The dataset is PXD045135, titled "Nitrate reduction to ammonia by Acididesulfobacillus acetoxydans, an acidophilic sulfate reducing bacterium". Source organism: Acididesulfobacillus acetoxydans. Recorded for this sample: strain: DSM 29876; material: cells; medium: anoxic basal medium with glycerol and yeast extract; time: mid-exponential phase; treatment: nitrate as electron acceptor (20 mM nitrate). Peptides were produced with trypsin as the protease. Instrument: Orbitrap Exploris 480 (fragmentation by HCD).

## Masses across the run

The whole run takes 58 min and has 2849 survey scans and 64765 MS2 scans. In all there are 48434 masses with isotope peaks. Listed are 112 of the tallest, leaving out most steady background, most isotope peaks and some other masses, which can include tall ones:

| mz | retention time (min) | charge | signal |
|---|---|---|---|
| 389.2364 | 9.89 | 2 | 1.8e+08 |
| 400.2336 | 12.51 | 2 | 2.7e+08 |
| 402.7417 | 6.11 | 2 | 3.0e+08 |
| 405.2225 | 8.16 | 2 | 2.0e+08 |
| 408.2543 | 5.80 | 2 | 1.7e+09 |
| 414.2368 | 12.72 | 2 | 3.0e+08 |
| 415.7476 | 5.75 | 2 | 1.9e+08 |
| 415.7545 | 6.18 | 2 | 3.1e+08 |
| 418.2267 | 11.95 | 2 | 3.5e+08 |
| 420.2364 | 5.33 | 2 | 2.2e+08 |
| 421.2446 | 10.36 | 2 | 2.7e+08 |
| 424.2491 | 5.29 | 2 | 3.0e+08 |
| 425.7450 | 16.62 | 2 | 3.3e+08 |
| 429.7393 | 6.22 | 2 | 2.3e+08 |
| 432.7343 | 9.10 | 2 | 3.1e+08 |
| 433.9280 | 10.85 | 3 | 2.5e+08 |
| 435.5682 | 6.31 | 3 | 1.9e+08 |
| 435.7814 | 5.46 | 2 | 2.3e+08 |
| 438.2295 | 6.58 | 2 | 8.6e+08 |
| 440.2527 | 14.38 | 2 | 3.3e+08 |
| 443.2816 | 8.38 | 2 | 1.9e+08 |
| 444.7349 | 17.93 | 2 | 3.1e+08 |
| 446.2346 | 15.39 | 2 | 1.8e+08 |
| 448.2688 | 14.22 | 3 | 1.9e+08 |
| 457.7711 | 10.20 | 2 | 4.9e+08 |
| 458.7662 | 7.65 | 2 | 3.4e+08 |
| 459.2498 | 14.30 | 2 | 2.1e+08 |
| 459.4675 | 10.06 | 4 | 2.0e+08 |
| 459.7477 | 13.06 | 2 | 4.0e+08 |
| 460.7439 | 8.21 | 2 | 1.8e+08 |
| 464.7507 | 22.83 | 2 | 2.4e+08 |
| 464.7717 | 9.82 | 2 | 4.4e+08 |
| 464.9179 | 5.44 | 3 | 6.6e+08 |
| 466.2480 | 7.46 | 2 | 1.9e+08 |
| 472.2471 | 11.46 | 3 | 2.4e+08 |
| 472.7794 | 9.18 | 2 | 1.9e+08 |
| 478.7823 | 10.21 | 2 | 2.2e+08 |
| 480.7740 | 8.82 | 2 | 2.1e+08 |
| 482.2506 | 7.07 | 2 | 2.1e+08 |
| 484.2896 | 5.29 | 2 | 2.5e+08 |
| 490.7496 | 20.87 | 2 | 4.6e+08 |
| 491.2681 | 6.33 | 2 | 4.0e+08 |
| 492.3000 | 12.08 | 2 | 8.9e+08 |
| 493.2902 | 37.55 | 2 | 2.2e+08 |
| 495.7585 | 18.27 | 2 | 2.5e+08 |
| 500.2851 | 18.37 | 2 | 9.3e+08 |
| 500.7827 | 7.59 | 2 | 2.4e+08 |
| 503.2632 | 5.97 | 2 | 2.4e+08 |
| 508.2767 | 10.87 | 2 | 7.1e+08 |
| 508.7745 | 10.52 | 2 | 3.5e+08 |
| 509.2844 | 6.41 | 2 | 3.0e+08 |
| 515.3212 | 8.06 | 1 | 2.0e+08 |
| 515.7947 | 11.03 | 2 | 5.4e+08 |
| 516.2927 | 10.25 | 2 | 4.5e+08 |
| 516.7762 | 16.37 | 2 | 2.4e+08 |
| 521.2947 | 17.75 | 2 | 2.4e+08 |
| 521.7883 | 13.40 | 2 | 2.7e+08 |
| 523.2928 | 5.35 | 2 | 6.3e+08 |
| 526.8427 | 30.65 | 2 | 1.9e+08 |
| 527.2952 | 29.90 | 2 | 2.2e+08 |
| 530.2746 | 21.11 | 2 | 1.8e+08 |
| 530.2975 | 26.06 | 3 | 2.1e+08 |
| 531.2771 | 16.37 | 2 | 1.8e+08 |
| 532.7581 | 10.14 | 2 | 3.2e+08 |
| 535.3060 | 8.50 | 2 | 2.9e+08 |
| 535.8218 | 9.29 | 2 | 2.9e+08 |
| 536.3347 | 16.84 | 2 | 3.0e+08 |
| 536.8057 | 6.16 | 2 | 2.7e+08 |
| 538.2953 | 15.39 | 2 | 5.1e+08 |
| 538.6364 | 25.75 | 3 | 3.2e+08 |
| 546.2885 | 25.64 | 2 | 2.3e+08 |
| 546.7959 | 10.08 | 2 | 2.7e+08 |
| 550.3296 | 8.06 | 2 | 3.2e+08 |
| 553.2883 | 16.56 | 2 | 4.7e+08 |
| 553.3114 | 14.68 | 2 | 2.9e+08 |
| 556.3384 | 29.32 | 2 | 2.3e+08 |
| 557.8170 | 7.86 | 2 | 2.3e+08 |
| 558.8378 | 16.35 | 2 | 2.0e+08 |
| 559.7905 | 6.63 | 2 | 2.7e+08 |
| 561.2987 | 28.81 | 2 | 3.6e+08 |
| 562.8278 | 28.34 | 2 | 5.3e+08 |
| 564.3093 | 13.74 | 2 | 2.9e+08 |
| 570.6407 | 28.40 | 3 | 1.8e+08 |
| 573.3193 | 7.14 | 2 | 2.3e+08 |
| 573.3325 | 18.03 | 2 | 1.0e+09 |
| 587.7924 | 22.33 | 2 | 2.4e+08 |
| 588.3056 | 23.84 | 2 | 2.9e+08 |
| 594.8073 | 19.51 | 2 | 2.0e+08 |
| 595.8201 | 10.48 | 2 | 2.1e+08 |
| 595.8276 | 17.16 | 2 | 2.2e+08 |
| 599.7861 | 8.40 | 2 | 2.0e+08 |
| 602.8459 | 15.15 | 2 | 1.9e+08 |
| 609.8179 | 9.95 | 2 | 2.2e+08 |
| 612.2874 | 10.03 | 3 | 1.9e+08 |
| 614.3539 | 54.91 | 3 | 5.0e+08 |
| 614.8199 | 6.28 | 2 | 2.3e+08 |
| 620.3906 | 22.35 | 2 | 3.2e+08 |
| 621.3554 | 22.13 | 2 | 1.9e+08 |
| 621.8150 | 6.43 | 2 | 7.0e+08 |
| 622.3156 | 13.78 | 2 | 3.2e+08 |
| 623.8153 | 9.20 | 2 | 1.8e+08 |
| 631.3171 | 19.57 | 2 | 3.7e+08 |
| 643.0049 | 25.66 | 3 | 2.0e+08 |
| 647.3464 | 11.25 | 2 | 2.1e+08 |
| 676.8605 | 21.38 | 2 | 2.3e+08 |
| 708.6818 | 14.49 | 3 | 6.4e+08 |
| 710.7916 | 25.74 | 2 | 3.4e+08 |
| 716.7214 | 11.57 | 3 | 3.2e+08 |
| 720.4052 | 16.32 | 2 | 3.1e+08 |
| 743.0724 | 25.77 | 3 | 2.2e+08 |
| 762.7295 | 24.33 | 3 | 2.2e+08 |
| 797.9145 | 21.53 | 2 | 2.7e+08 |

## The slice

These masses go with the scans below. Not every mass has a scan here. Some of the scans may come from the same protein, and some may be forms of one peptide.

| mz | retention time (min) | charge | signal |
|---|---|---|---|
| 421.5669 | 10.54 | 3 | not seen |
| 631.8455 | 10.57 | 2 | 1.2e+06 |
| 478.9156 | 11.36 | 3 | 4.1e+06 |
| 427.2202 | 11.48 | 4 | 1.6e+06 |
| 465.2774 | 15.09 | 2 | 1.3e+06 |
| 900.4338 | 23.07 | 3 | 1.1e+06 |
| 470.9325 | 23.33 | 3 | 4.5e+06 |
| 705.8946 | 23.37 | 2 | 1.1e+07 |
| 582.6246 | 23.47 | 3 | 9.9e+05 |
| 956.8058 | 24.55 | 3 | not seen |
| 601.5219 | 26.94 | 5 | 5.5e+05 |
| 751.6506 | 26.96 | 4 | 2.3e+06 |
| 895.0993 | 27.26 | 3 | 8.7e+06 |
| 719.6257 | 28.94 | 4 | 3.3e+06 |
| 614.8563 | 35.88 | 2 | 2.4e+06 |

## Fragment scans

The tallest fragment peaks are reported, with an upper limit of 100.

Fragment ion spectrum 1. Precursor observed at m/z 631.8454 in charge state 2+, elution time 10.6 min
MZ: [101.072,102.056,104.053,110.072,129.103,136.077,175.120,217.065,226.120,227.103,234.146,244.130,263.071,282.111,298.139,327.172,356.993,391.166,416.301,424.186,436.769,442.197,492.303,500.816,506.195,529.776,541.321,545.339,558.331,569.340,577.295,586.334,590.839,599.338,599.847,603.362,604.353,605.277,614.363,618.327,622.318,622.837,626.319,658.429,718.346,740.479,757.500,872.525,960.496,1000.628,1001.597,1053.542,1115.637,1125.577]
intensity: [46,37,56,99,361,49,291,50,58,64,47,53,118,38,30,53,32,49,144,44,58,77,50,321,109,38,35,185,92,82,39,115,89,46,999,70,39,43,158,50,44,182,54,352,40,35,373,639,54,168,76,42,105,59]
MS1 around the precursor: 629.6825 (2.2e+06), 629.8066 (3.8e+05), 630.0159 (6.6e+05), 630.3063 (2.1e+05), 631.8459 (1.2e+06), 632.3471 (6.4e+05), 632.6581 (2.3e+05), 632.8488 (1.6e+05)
Peptide: M[Oxidation]DKDVLELKR
Confidence in the match: 99%
From: 1-deoxy-D-xylulose-5-phosphate synthase (DEACI_0331, A0A8S0WKY8)
Labelled peaks: 102.056 -> E immonium | 104.053 -> M immonium | 175.120 -> y1 | 244.130 -> internal DK | 263.071 -> b2 | 391.166 -> b3 | 416.301 -> y3 | 436.769 -> y7^2+ | 442.197 -> b4-CH4SO | 492.303 -> y8-NH3^2+ | 500.816 -> y8^2+ | 506.195 -> b4 | 545.339 -> y4 | 558.331 -> y9^2+ | 599.847 -> precursor-CH4SO^2+ | 622.837 -> precursor-H2O^2+ | 658.429 -> y5 | 718.346 -> b6 | 740.479 -> y6-NH3 | 757.500 -> y6 | 872.525 -> y7 | 1000.628 -> y8 | 1115.637 -> y9

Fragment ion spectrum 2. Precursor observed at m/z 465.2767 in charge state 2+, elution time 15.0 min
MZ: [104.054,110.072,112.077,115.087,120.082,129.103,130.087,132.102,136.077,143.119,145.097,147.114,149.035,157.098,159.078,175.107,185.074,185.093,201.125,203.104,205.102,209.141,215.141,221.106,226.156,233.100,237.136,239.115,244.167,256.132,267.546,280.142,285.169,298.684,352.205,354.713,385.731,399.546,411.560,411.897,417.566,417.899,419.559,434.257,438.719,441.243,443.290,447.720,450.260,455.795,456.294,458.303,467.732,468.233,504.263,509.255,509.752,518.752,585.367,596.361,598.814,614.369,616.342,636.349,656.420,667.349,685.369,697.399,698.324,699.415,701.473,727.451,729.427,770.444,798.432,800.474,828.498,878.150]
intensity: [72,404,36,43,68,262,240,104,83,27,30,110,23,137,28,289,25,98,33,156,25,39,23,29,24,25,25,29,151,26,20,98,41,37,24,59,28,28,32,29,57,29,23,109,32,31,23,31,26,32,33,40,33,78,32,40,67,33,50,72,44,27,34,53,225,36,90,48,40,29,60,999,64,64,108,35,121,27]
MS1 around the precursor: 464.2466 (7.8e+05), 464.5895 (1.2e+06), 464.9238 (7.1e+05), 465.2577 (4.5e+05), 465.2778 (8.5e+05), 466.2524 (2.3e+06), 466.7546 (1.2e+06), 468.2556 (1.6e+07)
Peptide: TTAGRPTIL
Confidence in the match: 99%
From: 1-deoxy-D-xylulose-5-phosphate synthase (DEACI_0331, A0A8S0WKY8)
Labelled peaks: 132.102 -> y1 | 175.107 -> a2 | 185.093 -> b2-H2O | 203.104 -> b2 | 256.132 -> b3-H2O | 285.169 -> internal AGR | 443.290 -> y4 | 656.420 -> y6 | 667.349 -> b7-H2O | 685.369 -> b7 | 727.451 -> y7 | 828.498 -> y8

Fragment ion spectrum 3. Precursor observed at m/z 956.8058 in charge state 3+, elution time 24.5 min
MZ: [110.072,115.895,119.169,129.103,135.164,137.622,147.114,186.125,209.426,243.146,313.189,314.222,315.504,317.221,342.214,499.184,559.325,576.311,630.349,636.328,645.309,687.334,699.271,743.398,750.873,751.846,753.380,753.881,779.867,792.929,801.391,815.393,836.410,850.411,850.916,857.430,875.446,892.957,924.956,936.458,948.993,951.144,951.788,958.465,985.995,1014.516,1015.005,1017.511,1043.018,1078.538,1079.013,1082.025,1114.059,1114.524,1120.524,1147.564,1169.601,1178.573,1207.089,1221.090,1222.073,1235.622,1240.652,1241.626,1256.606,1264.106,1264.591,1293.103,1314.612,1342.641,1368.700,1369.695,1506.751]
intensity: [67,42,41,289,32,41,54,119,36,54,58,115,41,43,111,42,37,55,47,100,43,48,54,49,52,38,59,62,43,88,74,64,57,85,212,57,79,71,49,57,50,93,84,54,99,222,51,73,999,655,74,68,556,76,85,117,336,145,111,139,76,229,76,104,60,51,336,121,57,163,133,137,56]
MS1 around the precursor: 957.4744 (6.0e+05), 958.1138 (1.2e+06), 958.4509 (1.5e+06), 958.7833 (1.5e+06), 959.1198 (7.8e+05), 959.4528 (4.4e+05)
Peptide: GKGVSFMENAVGWHGAAPNAEQGQQGLK
Confidence in the match: 90%
From: 1-deoxy-D-xylulose-5-phosphate synthase (DEACI_0331, A0A8S0WKY8)
Labelled peaks: 110.072 -> H immonium | 129.103 -> y1-H2O | 147.114 -> y1 | 186.125 -> b2 | 243.146 -> b3 | 314.222 -> a4 | 317.221 -> y3 | 342.214 -> b4 | 576.311 -> b6 | 630.349 -> y6 | 750.873 -> b14^2+ | 753.380 -> y15^2+ | 753.881 -> y15^2+ isotope | 836.410 -> b8 | 850.411 -> b17^2+ | 951.144 -> precursor-NH3^3+ | 1169.601 -> y11 | 1240.652 -> y12 | 1264.106 -> y24^2+ | 1368.700 -> y14 | 1369.695 -> y14 isotope

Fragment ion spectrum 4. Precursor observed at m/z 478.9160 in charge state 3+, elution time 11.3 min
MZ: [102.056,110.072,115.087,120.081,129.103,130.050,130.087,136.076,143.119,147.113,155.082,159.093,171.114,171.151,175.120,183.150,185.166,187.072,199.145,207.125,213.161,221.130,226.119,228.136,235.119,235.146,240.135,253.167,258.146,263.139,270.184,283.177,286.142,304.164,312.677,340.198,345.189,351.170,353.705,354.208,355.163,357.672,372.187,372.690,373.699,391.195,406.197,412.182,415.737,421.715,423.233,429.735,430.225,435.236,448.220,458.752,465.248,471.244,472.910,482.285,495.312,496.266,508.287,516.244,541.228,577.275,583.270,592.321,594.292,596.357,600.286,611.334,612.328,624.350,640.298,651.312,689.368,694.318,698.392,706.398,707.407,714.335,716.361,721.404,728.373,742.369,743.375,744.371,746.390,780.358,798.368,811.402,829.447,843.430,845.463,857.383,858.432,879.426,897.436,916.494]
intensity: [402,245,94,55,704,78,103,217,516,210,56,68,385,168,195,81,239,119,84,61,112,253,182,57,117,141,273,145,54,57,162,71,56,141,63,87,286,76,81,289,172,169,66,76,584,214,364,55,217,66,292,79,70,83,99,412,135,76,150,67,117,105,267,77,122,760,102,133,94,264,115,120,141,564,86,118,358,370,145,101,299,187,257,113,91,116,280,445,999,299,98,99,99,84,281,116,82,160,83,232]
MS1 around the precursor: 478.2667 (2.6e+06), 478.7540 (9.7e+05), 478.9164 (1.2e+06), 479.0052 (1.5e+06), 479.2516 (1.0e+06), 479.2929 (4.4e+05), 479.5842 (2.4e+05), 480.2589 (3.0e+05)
Peptide: LRPQEPHWSER
Confidence in the match: 99%
From: 1-deoxy-D-xylulose-5-phosphate synthase (DEACI_0331, A0A8S0WKY8)
Labelled peaks: 102.056 -> E immonium | 110.072 -> H immonium | 159.093 -> W immonium | 175.120 -> y1 | 253.167 -> b2-NH3 | 304.164 -> y2 | 312.677 -> b5^2+ | 357.672 -> y5^2+ | 391.195 -> y3 | 406.197 -> y6^2+ | 429.735 -> b7^2+ | 472.910 -> precursor-H2O^3+ | 577.275 -> y4 | 583.270 -> y9^2+ | 596.357 -> a5 | 624.350 -> b5 | 714.335 -> y5 | 721.404 -> b6
Looks chimeric with: EKPQEGEVVAVGPGKMEK, charge 4, m/z 478.75; its peaks: 147.113 -> y1 | 258.146 -> b2 | 689.368 -> y6 | 746.390 -> y7 | 798.368 -> b7 | 845.463 -> y8 | 897.436 -> b8 | 916.494 -> y9

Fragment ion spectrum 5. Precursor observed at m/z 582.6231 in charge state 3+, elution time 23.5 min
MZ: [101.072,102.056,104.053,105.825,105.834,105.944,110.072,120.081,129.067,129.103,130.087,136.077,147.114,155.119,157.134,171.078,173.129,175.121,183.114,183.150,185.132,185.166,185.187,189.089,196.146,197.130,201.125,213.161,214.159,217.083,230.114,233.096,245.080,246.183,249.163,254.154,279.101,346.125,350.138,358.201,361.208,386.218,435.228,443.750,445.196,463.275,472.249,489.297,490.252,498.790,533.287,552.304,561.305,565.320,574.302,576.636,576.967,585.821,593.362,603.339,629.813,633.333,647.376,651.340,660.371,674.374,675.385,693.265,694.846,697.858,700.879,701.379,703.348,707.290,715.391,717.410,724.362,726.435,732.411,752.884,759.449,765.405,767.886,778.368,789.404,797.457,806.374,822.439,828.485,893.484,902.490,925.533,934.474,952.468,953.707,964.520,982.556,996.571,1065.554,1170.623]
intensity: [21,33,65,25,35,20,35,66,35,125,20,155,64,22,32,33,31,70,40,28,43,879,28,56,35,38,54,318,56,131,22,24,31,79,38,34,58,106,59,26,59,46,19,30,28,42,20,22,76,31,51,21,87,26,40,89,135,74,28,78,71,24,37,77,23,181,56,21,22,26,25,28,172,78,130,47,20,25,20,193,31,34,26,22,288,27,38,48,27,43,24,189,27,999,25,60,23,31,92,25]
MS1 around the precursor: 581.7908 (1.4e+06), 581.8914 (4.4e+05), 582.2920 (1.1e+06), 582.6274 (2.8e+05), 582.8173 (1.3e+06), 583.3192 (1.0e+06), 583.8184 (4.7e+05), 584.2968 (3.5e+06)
Peptide: TDEVMSSAPLPEKWR
Confidence in the match: 99%
From: 1-deoxy-D-xylulose-5-phosphate synthase (DEACI_0331, A0A8S0WKY8)
Labelled peaks: 102.056 -> E immonium | 104.053 -> M immonium | 175.121 -> y1 | 189.089 -> a2 | 217.083 -> b2 | 346.125 -> b3 | 358.201 -> y5^2+ | 445.196 -> b4 | 463.275 -> y7^2+ | 489.297 -> y3 | 498.790 -> y8^2+ | 585.821 -> y10^2+ | 651.340 -> y11^2+ | 700.879 -> y12^2+ | 701.379 -> y12^2+ isotope | 715.391 -> y5 | 765.405 -> y13^2+ | 828.485 -> y6 | 925.533 -> y7 | 996.571 -> y8 | 1170.623 -> y10
Looks chimeric with: VIYDAIEDVK, charge 2, m/z 582.82; its peaks: 147.114 -> y1 | 213.161 -> b2 | 246.183 -> y2 | 361.208 -> y3 | 490.252 -> y4 | 603.339 -> y5 | 674.374 -> y6 | 789.404 -> y7 | 952.468 -> y8 | 1065.554 -> y9

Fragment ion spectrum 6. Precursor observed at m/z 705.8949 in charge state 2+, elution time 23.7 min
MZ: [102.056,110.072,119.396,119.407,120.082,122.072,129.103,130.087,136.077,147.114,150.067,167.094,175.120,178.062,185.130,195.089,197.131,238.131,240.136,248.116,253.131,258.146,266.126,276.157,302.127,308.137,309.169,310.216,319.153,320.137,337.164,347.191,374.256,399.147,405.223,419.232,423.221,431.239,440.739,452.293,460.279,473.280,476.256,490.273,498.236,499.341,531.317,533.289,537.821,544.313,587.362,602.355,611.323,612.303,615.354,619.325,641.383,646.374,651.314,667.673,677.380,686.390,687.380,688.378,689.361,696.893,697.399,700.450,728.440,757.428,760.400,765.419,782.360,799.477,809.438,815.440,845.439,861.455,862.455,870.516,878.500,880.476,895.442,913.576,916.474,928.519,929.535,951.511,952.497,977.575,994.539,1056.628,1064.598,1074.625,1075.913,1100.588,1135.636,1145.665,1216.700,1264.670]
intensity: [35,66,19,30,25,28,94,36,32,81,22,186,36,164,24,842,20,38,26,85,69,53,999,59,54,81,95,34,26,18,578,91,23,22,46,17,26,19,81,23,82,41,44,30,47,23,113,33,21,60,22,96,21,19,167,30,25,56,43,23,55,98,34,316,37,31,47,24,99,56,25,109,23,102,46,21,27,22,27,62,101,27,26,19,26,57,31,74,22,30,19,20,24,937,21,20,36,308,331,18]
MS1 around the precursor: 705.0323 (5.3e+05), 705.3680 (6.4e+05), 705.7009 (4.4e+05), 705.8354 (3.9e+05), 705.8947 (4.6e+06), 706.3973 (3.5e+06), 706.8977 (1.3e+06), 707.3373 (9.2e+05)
Peptide: GHAAPVLYAALAEK
Confidence in the match: 99%
From: 1-deoxy-D-xylulose-5-phosphate synthase (DEACI_0331, A0A8S0WKY8)
Labelled peaks: 102.056 -> E immonium | 110.072 -> H immonium | 129.103 -> y1-H2O | 130.087 -> y1-NH3 | 136.077 -> Y immonium | 147.114 -> y1 | 167.094 -> a2 | 185.130 -> internal AL | 195.089 -> b2 | 197.131 -> internal PV | 238.131 -> a3 | 240.136 -> internal AAP | 248.116 -> b3-H2O | 258.146 -> y2-H2O | 266.126 -> b3 | 276.157 -> y2 | 309.169 -> a4 | 310.216 -> internal PVL | 319.153 -> b4-H2O | 337.164 -> b4 | 347.191 -> y3 | 405.223 -> b8^2+ | 419.232 -> internal LYAA | 431.239 -> y8-NH3^2+ | 440.739 -> b9^2+ | 460.279 -> y4 | 473.280 -> internal PVLY | 476.256 -> b10^2+ | 531.317 -> y5 | 533.289 -> b6 | 537.821 -> y10^2+ | 544.313 -> internal PVLYA | 602.355 -> y6 | 615.354 -> internal PVLYAA | 646.374 -> b7 | 677.380 -> y13^2+ | 696.893 -> precursor-H2O^2+ | 697.399 -> precursor-H2O^2+ isotope | 765.419 -> y7 | 809.438 -> b8 | 862.455 -> b9-H2O | 878.500 -> y8 | 880.476 -> b9 | 951.511 -> b10 | 977.575 -> y9 | 1056.628 -> y10-H2O | 1064.598 -> b11 | 1074.625 -> y10 | 1135.636 -> b12 | 1145.665 -> y11 | 1216.700 -> y12 | 1264.670 -> b13

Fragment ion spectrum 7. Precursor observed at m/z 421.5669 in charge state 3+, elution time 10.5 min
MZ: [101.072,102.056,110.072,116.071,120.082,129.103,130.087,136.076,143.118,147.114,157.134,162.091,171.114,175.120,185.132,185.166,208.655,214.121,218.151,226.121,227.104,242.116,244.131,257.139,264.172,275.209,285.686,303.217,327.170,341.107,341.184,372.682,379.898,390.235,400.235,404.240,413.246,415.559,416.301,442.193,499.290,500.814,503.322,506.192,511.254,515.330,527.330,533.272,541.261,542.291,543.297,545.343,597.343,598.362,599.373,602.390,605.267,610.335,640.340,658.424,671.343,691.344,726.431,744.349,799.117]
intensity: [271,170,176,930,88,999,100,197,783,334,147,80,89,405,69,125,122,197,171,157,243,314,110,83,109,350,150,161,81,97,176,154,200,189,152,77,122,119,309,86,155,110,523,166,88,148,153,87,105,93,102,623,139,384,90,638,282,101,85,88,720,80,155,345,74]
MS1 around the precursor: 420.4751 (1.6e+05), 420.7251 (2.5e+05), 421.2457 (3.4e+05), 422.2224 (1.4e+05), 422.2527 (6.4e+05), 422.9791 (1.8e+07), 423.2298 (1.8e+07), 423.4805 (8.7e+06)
Same neutral mass as scan 1, at another charge and at about the same time. Shared peaks include scan 1's b4, y1, y3, y4, y5 and y8^2+.
Peptide: M[Oxidation]DKDVLELKR
Confidence in the match: 99%
From: 1-deoxy-D-xylulose-5-phosphate synthase (DEACI_0331, A0A8S0WKY8)
Labelled peaks: 102.056 -> E immonium | 175.120 -> y1 | 208.655 -> y3^2+ | 264.172 -> y4-H2O^2+ | 303.217 -> y2 | 327.170 -> b3-CH4SO | 400.235 -> precursor-CH4SO^3+ | 415.559 -> precursor-H2O^3+ | 416.301 -> y3 | 442.193 -> b4-CH4SO | 500.814 -> y8^2+ | 506.192 -> b4 | 527.330 -> y4-H2O | 541.261 -> b5-CH4SO | 545.343 -> y4 | 605.267 -> b5 | 658.424 -> y5

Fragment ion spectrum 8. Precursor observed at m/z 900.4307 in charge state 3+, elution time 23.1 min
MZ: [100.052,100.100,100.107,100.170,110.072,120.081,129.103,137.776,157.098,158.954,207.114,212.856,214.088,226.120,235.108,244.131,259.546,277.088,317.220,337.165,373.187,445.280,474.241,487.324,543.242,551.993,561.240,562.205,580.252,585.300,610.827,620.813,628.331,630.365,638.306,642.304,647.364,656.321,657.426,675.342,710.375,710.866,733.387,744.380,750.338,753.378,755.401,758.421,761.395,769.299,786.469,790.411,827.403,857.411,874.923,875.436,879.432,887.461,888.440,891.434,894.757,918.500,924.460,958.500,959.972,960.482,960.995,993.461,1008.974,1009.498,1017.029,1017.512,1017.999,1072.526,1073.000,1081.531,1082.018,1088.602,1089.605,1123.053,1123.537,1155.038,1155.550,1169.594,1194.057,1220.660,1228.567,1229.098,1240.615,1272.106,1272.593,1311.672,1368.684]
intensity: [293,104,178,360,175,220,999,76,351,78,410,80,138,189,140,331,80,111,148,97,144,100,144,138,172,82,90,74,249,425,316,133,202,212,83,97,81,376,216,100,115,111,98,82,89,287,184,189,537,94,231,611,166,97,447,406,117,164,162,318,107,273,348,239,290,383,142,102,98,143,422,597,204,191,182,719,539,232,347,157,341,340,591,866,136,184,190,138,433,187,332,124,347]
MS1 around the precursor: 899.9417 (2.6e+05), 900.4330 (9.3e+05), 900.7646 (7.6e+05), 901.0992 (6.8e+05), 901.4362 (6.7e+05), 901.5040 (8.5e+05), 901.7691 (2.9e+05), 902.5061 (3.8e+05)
Compared with scan 3, the neutral mass is about 169.13 Da lighter. Shared peaks include scan 3's y3, y11, y14 and y15^2+.
Peptide: GVSFM[Oxidation]ENAVGWHGAAPNAEQGQQGLK
Confidence in the match: 99%
From: 1-deoxy-D-xylulose-5-phosphate synthase (DEACI_0331, A0A8S0WKY8)
Labelled peaks: 110.072 -> H immonium | 120.081 -> F immonium | 129.103 -> a2 | 157.098 -> b2 | 207.114 -> internal SF-CO | 226.120 -> b3-H2O | 235.108 -> internal SF | 244.131 -> b3 | 277.088 -> internal M[Oxidation]E | 317.220 -> y3 | 337.165 -> internal HGAA | 373.187 -> b4-H2O | 445.280 -> y4 | 585.300 -> y11^2+ | 620.813 -> y12^2+ | 630.365 -> y6 | 744.380 -> y15-H2O^2+ | 753.378 -> y15^2+ | 758.421 -> y7 | 874.923 -> y17^2+ | 887.461 -> y8 | 894.757 -> precursor-NH3^3+ | 924.460 -> y18^2+ | 958.500 -> y9 | 959.972 -> y19^2+ | 960.482 -> y19^2+ isotope | 1072.526 -> y10 | 1073.000 -> y21-NH3^2+ | 1081.531 -> y21^2+ | 1155.038 -> y22^2+ | 1169.594 -> y11 | 1228.567 -> y23^2+ | 1240.615 -> y12 | 1272.106 -> y24^2+ | 1311.672 -> y13 | 1368.684 -> y14

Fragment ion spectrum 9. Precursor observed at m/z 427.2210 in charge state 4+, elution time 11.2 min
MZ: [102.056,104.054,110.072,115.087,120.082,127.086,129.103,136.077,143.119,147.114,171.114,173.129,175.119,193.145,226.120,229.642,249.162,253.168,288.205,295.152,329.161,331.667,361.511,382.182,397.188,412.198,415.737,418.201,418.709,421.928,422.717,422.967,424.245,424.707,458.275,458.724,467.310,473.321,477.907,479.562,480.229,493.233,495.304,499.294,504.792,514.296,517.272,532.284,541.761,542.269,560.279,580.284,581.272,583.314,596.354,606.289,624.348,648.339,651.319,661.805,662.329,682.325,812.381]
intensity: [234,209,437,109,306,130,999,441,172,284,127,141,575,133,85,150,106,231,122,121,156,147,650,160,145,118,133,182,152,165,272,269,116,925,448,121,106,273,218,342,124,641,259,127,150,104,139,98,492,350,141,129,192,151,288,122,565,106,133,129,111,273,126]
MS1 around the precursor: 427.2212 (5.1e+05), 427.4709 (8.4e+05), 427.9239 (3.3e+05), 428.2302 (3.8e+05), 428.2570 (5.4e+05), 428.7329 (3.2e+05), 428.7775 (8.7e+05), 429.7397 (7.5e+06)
Relative to scan 4, the neutral mass is about 271.13 Da heavier. Recurring here: scan 4's b5 and y1. Moved by the same mass, divided by the ion's charge: that scan's y3 to 662.329 (y5 here), y5^2+ to 493.233 (y7^2+ here), y6^2+ to 541.761 (y8^2+ here).
Peptide: LRPQEPHWSERDR
Confidence in the match: 99%
From: 1-deoxy-D-xylulose-5-phosphate synthase (DEACI_0331, A0A8S0WKY8)
Labelled peaks: 102.056 -> E immonium | 110.072 -> H immonium | 127.086 -> b2-NH3^2+ | 175.119 -> y1 | 226.120 -> internal PQ | 253.168 -> b2-NH3 | 329.161 -> y7^3+ | 331.667 -> y5^2+ | 361.511 -> y8^3+ | 422.717 -> precursor-H2O^4+ | 422.967 -> precursor-NH3^4+ | 424.707 -> y6^2+ | 467.310 -> a4 | 479.562 -> y11^3+ | 493.233 -> y7^2+ | 495.304 -> b4 | 541.761 -> y8^2+ | 596.354 -> a5 | 606.289 -> y9^2+ | 624.348 -> b5 | 661.805 -> y10-NH3^2+ | 662.329 -> y5

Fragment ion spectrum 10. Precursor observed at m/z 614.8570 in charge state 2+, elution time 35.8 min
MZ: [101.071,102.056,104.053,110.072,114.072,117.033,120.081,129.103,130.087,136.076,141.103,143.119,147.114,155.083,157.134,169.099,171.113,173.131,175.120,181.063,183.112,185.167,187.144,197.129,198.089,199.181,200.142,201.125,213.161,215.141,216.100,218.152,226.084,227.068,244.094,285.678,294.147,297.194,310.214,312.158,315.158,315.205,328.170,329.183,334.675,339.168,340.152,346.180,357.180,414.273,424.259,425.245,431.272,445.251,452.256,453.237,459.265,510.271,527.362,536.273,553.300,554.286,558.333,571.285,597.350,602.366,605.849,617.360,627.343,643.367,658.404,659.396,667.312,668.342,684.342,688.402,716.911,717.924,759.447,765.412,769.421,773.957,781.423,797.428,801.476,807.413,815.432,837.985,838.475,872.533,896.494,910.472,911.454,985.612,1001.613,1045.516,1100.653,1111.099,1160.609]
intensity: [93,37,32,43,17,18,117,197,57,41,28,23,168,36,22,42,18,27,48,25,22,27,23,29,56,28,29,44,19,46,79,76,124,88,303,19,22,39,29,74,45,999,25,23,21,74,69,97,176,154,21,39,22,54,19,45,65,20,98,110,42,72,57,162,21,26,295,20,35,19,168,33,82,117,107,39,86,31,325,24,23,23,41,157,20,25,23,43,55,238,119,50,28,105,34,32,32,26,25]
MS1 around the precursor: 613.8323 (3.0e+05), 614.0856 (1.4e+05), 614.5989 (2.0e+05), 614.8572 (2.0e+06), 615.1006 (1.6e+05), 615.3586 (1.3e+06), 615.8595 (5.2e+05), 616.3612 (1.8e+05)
Peptide: QDILTMLVPAK
Confidence in the match: 99%
From: 1-deoxy-D-xylulose-5-phosphate synthase (DEACI_0331, A0A8S0WKY8)
Labelled peaks: 101.071 -> a1 | 104.053 -> M immonium | 129.103 -> y1-H2O | 130.087 -> y1-NH3 | 141.103 -> internal PA-CO | 147.114 -> y1 | 169.099 -> internal PA | 185.167 -> internal LV-CO | 187.144 -> internal LT-CO | 197.129 -> internal VP | 200.142 -> y2-H2O | 201.125 -> y2-NH3 | 213.161 -> internal LV | 215.141 -> internal LT | 216.100 -> a2 | 218.152 -> y2 | 226.084 -> b2-H2O | 227.068 -> b2-NH3 | 244.094 -> b2 | 297.194 -> y3-H2O | 310.214 -> internal LVP | 315.205 -> y3 | 328.170 -> internal LTM-H2O | 329.183 -> a3 | 339.168 -> b3-H2O | 340.152 -> b3-NH3 | 346.180 -> internal LTM | 357.180 -> b3 | 414.273 -> y4 | 445.251 -> internal TMLV | 452.256 -> b4-H2O | 453.237 -> b4-NH3 | 459.265 -> internal ILTM | 527.362 -> y5 | 553.300 -> b5-H2O | 554.286 -> b5-NH3 | 605.849 -> precursor-H2O^2+ | 658.404 -> y6 | 684.342 -> b6-H2O | 759.447 -> y7 | 797.428 -> b7-H2O | 815.432 -> b7 | 872.533 -> y8 | 896.494 -> b8-H2O | 985.612 -> y9 | 1100.653 -> y10
Looks chimeric with: IREGDPLEIFVDREGEVILKK, charge 4, m/z 614.60; its peaks: 571.285 -> b5 | 668.342 -> b6 | 781.423 -> b7 | 910.472 -> b8

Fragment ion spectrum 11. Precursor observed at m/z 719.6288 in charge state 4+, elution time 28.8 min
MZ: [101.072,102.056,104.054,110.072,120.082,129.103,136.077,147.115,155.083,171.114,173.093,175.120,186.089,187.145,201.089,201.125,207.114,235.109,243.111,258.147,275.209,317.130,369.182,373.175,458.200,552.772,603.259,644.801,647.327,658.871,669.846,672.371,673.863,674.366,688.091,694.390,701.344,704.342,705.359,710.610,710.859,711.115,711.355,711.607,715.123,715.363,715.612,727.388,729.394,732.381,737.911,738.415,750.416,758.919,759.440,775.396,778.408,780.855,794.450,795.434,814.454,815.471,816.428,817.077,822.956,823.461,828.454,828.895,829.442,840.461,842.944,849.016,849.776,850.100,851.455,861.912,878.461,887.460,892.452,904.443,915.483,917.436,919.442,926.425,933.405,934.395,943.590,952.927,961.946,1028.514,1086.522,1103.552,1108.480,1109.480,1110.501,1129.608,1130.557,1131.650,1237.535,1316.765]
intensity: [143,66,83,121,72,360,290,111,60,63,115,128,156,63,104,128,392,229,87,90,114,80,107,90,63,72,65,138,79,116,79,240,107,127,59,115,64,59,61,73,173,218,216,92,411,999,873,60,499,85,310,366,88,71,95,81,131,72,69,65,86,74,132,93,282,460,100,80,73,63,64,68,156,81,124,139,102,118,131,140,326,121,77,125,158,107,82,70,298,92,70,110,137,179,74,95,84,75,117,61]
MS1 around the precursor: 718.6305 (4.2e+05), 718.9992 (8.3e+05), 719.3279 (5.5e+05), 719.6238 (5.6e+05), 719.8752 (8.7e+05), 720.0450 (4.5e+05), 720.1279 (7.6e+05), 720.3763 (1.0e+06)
Peptide: TPGVDMSTGSLGQGLSAANGMALAGKLDKK
Confidence in the match: 90%
From: 1-deoxy-D-xylulose-5-phosphate synthase (DEACI_0331, A0A8S0WKY8)
Labelled peaks: 101.072 -> Q immonium | 104.054 -> M immonium | 129.103 -> y1-H2O | 147.115 -> y1 | 171.114 -> a2 | 243.111 -> internal GQG | 258.147 -> internal GSL | 275.209 -> y2 | 658.871 -> y13^2+ | 694.390 -> y14^2+ | 715.123 -> precursor-H2O^4+ | 715.363 -> precursor-NH3^4+ | 715.612 -> precursor-NH3^4+ isotope | 729.394 -> y15-NH3^2+ | 737.911 -> y15^2+ | 738.415 -> y15^2+ isotope | 794.450 -> y16^2+ | 814.454 -> y17-NH3^2+ | 822.956 -> y17^2+ | 823.461 -> y17^2+ isotope | 878.461 -> y18-NH3^2+ | 915.483 -> y19^2+ | 933.405 -> b10 | 943.590 -> y9 | 1129.608 -> y24-NH3^2+ | 1131.650 -> y11

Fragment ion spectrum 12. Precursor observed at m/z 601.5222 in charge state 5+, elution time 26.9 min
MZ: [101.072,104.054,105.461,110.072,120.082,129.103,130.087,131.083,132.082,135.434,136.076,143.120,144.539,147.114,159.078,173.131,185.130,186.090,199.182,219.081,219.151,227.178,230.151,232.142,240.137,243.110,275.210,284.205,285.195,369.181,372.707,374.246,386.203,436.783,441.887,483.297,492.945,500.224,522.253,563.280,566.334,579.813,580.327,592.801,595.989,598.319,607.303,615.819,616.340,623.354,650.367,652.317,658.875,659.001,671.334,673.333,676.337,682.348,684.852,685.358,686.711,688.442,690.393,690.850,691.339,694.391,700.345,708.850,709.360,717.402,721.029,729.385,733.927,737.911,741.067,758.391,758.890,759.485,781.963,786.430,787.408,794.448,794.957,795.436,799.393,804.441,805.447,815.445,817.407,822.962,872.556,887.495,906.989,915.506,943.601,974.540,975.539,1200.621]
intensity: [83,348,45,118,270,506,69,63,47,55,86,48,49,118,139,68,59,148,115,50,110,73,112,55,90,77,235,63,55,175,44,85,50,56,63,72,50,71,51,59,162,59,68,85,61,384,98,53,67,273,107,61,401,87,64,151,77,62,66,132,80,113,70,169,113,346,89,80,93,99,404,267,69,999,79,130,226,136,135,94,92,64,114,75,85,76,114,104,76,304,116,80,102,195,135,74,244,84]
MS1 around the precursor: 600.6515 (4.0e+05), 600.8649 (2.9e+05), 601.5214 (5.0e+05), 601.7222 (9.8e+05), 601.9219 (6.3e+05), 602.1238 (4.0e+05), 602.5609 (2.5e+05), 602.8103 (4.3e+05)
Relative to scan 11, the neutral mass is about 128.09 Da heavier. The peaks in common include that scan's y1, y2, y9, y13^2+, y14^2+, y15^2+, y16^2+ and y17^2+.
Peptide: KTPGVDMSTGSLGQGLSAANGMALAGKLDKK
Confidence in the match: 99%
From: 1-deoxy-D-xylulose-5-phosphate synthase (DEACI_0331, A0A8S0WKY8)
Labelled peaks: 101.072 -> Q immonium | 104.054 -> M immonium | 129.103 -> y1-H2O | 130.087 -> y1-NH3 | 131.083 -> internal TG-CO | 147.114 -> y1 | 159.078 -> internal TG | 185.130 -> internal AL | 186.090 -> internal GQ | 219.081 -> internal MS | 230.151 -> b2 | 243.110 -> internal GQG | 275.210 -> y2 | 369.181 -> internal PGVD | 386.203 -> internal SLGQ | 436.783 -> y8^2+ | 483.297 -> b5 | 500.224 -> internal PGVDM | 522.253 -> b11-H2O^2+ | 566.334 -> y11^2+ | 598.319 -> b6 | 607.303 -> b13-H2O^2+ | 623.354 -> y12^2+ | 650.367 -> y13-NH3^2+ | 658.875 -> y13^2+ | 671.334 -> b14-H2O^2+ | 688.442 -> y6 | 694.391 -> y14^2+ | 700.345 -> b15-NH3^2+ | 708.850 -> b15^2+ | 729.385 -> y15-NH3^2+ | 737.911 -> y15^2+ | 759.485 -> y7 | 794.448 -> y16^2+ | 822.962 -> y17^2+ | 872.556 -> y8 | 906.989 -> y19-NH3^2+ | 915.506 -> y19^2+ | 943.601 -> y9

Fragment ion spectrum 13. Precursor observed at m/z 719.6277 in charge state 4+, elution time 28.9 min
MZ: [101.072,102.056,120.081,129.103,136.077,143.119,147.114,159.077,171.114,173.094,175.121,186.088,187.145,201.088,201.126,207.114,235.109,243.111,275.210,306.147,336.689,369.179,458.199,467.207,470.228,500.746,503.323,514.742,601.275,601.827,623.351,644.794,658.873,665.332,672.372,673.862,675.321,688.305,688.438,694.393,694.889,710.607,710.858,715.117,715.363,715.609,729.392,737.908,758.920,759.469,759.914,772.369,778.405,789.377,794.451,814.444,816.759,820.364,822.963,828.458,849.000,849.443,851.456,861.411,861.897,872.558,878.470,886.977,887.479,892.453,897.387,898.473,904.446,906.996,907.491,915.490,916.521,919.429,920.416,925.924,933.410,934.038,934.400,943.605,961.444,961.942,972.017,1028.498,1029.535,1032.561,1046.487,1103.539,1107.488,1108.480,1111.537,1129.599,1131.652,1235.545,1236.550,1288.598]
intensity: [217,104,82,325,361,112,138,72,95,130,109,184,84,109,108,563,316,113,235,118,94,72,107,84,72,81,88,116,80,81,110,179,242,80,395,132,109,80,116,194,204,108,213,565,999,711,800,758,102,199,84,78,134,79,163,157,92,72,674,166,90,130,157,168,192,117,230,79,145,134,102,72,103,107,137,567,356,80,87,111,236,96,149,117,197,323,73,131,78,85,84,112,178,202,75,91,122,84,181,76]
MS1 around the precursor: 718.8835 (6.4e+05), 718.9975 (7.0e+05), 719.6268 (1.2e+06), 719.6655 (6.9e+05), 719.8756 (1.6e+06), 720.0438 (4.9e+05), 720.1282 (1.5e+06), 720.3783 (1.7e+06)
Same precursor as scan 11 and at about the same time. Shared peaks include that scan's y9, y11, y13^2+, y14^2+, y15^2+, y16^2+, y17^2+ and y19^2+.
Peptide: TPGVDMSTGSLGQGLSAANGMALAGKLDKK
Confidence in the match: 99%
From: 1-deoxy-D-xylulose-5-phosphate synthase (DEACI_0331, A0A8S0WKY8)
Labelled peaks: 101.072 -> Q immonium | 129.103 -> y1-H2O | 147.114 -> y1 | 159.077 -> internal TG | 171.114 -> a2 | 186.088 -> internal GQ | 201.126 -> internal SL | 243.111 -> internal GQG | 275.210 -> y2 | 369.179 -> internal PGVD | 470.228 -> b5 | 503.323 -> y4 | 601.275 -> b6 | 623.351 -> y12^2+ | 658.873 -> y13^2+ | 688.305 -> b7 | 688.438 -> y6 | 694.393 -> y14^2+ | 694.889 -> y14^2+ isotope | 715.117 -> precursor-H2O^4+ | 715.363 -> precursor-NH3^4+ | 715.609 -> precursor-NH3^4+ isotope | 729.392 -> y15-NH3^2+ | 737.908 -> y15^2+ | 759.469 -> y7 | 794.451 -> y16^2+ | 814.444 -> y17-NH3^2+ | 822.963 -> y17^2+ | 872.558 -> y8 | 878.470 -> y18-NH3^2+ | 886.977 -> y18^2+ | 887.479 -> y18^2+ isotope | 906.996 -> y19-NH3^2+ | 907.491 -> y19-NH3^2+ isotope | 915.490 -> y19^2+ | 933.410 -> b10 | 943.605 -> y9 | 1046.487 -> b11 | 1129.599 -> y24-NH3^2+ | 1131.652 -> y11 | 1288.598 -> b14

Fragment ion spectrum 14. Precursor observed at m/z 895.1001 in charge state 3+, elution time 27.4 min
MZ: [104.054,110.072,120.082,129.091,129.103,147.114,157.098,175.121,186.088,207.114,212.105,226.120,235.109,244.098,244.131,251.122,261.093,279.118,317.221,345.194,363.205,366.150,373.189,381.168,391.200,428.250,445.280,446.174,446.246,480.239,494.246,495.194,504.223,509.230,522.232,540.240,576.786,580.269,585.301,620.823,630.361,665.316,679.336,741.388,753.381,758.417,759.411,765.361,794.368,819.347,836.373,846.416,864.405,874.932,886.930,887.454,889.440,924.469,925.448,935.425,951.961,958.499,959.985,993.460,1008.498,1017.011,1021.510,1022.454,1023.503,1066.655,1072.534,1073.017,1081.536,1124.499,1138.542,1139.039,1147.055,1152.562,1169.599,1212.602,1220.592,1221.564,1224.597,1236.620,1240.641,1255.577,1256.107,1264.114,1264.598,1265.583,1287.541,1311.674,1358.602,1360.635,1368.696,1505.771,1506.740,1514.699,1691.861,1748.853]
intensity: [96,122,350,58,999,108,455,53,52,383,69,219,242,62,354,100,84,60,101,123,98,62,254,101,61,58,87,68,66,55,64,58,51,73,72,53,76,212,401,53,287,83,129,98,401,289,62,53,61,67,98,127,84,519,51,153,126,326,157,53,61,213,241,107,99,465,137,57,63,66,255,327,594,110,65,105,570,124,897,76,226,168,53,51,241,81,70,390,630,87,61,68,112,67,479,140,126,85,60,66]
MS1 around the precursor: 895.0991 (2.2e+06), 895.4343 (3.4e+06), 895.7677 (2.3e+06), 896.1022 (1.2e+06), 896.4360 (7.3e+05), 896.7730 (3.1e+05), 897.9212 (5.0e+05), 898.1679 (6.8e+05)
Relative to scan 8, this peptide measures about 15.99 Da lighter. Shared peaks include that scan's y12^2+, y13, y14, y15^2+, y17^2+, y18^2+, y19^2+ and y21^2+. Shifted by that mass, divided by the ion's charge: that scan's y22^2+ to 1147.055, y23^2+ to 1220.592, y24^2+ to 1264.114.
Peptide: GVSFMENAVGWHGAAPNAEQGQQGLK
Confidence in the match: 99%
From: 1-deoxy-D-xylulose-5-phosphate synthase (DEACI_0331, A0A8S0WKY8)
Labelled peaks: 104.054 -> M immonium | 110.072 -> H immonium | 120.082 -> F immonium | 129.103 -> a2 | 147.114 -> y1 | 157.098 -> b2 | 186.088 -> internal NA | 207.114 -> internal SF-CO | 212.105 -> internal PN | 226.120 -> b3-H2O | 235.109 -> internal SF | 244.131 -> b3 | 251.122 -> internal FM-CO | 261.093 -> internal ME | 279.118 -> internal FM | 317.221 -> y3 | 363.205 -> a4 | 366.150 -> internal SFM | 373.189 -> b4-H2O | 381.168 -> internal GWH | 391.200 -> b4 | 428.250 -> y4-NH3 | 445.280 -> y4 | 446.174 -> internal MENA | 480.239 -> internal VGWH | 494.246 -> a5 | 495.194 -> internal SFME | 504.223 -> b5-H2O | 522.232 -> b5 | 576.786 -> y11-NH3^2+ | 585.301 -> y11^2+ | 620.823 -> y12^2+ | 630.361 -> y6 | 741.388 -> y7-NH3 | 753.381 -> y15^2+ | 758.417 -> y7 | 819.347 -> b8-NH3 | 836.373 -> b8 | 846.416 -> y16^2+ | 874.932 -> y17^2+ | 887.454 -> y8 | 889.440 -> precursor-NH3^3+ | 924.469 -> y18^2+ | 935.425 -> b9 | 958.499 -> y9 | 959.985 -> y19^2+ | 1008.498 -> y20-NH3^2+ | 1017.011 -> y20^2+ | 1072.534 -> y10 | 1073.017 -> y21-NH3^2+ | 1081.536 -> y21^2+ | 1138.542 -> y22-NH3^2+ | 1139.039 -> y22-NH3^2+ isotope | 1147.055 -> y22^2+ | 1152.562 -> y11-NH3 | 1169.599 -> y11 | 1220.592 -> y23^2+ | 1240.641 -> y12 | 1255.577 -> y24-NH3^2+ | 1264.114 -> y24^2+ | 1311.674 -> y13 | 1368.696 -> y14 | 1505.771 -> y15 | 1514.699 -> b15 | 1691.861 -> y16 | 1748.853 -> y17

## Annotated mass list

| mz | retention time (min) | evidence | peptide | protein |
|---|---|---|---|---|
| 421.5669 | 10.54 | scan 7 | M[Oxidation]DKDVLELKR | 1-deoxy-D-xylulose-5-phosphate synthase (A0A8S0WKY8) |
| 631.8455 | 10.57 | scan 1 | M[Oxidation]DKDVLELKR | 1-deoxy-D-xylulose-5-phosphate synthase (A0A8S0WKY8) |
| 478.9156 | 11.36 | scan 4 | LRPQEPHWSER | 1-deoxy-D-xylulose-5-phosphate synthase (A0A8S0WKY8) |
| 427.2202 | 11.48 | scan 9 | LRPQEPHWSERDR | 1-deoxy-D-xylulose-5-phosphate synthase (A0A8S0WKY8) |
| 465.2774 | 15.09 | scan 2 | TTAGRPTIL | 1-deoxy-D-xylulose-5-phosphate synthase (A0A8S0WKY8) |
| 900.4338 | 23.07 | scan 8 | GVSFM[Oxidation]ENAVGWHGAAPNAEQGQQGLK | 1-deoxy-D-xylulose-5-phosphate synthase (A0A8S0WKY8) |
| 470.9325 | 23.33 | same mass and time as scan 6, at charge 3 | GHAAPVLYAALAEK | 1-deoxy-D-xylulose-5-phosphate synthase (A0A8S0WKY8) |
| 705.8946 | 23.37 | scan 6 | GHAAPVLYAALAEK | 1-deoxy-D-xylulose-5-phosphate synthase (A0A8S0WKY8) |
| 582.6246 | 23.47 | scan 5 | TDEVMSSAPLPEKWR | 1-deoxy-D-xylulose-5-phosphate synthase (A0A8S0WKY8) |
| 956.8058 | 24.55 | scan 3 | GKGVSFMENAVGWHGAAPNAEQGQQGLK | 1-deoxy-D-xylulose-5-phosphate synthase (A0A8S0WKY8) |
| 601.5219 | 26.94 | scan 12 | KTPGVDMSTGSLGQGLSAANGMALAGKLDKK | 1-deoxy-D-xylulose-5-phosphate synthase (A0A8S0WKY8) |
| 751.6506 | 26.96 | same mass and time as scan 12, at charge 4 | KTPGVDMSTGSLGQGLSAANGMALAGKLDKK | 1-deoxy-D-xylulose-5-phosphate synthase (A0A8S0WKY8) |
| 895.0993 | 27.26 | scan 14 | GVSFMENAVGWHGAAPNAEQGQQGLK | 1-deoxy-D-xylulose-5-phosphate synthase (A0A8S0WKY8) |
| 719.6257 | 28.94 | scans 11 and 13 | TPGVDMSTGSLGQGLSAANGMALAGKLDKK | 1-deoxy-D-xylulose-5-phosphate synthase (A0A8S0WKY8) |
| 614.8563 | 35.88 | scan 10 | QDILTMLVPAK | 1-deoxy-D-xylulose-5-phosphate synthase (A0A8S0WKY8) |

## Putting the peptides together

- Scans 1, 2, 3, 4, 5, 6, 7, 8, 9, 10, 11, 12, 13 and 14: 11 peptides of 1-deoxy-D-xylulose-5-phosphate synthase (DEACI_0331, A0A8S0WKY8). These scans cover residues 1-10, 17-27, 51-63, 69-82, 108-138, 186-200, 226-234 and 241-268 of its 278 residues.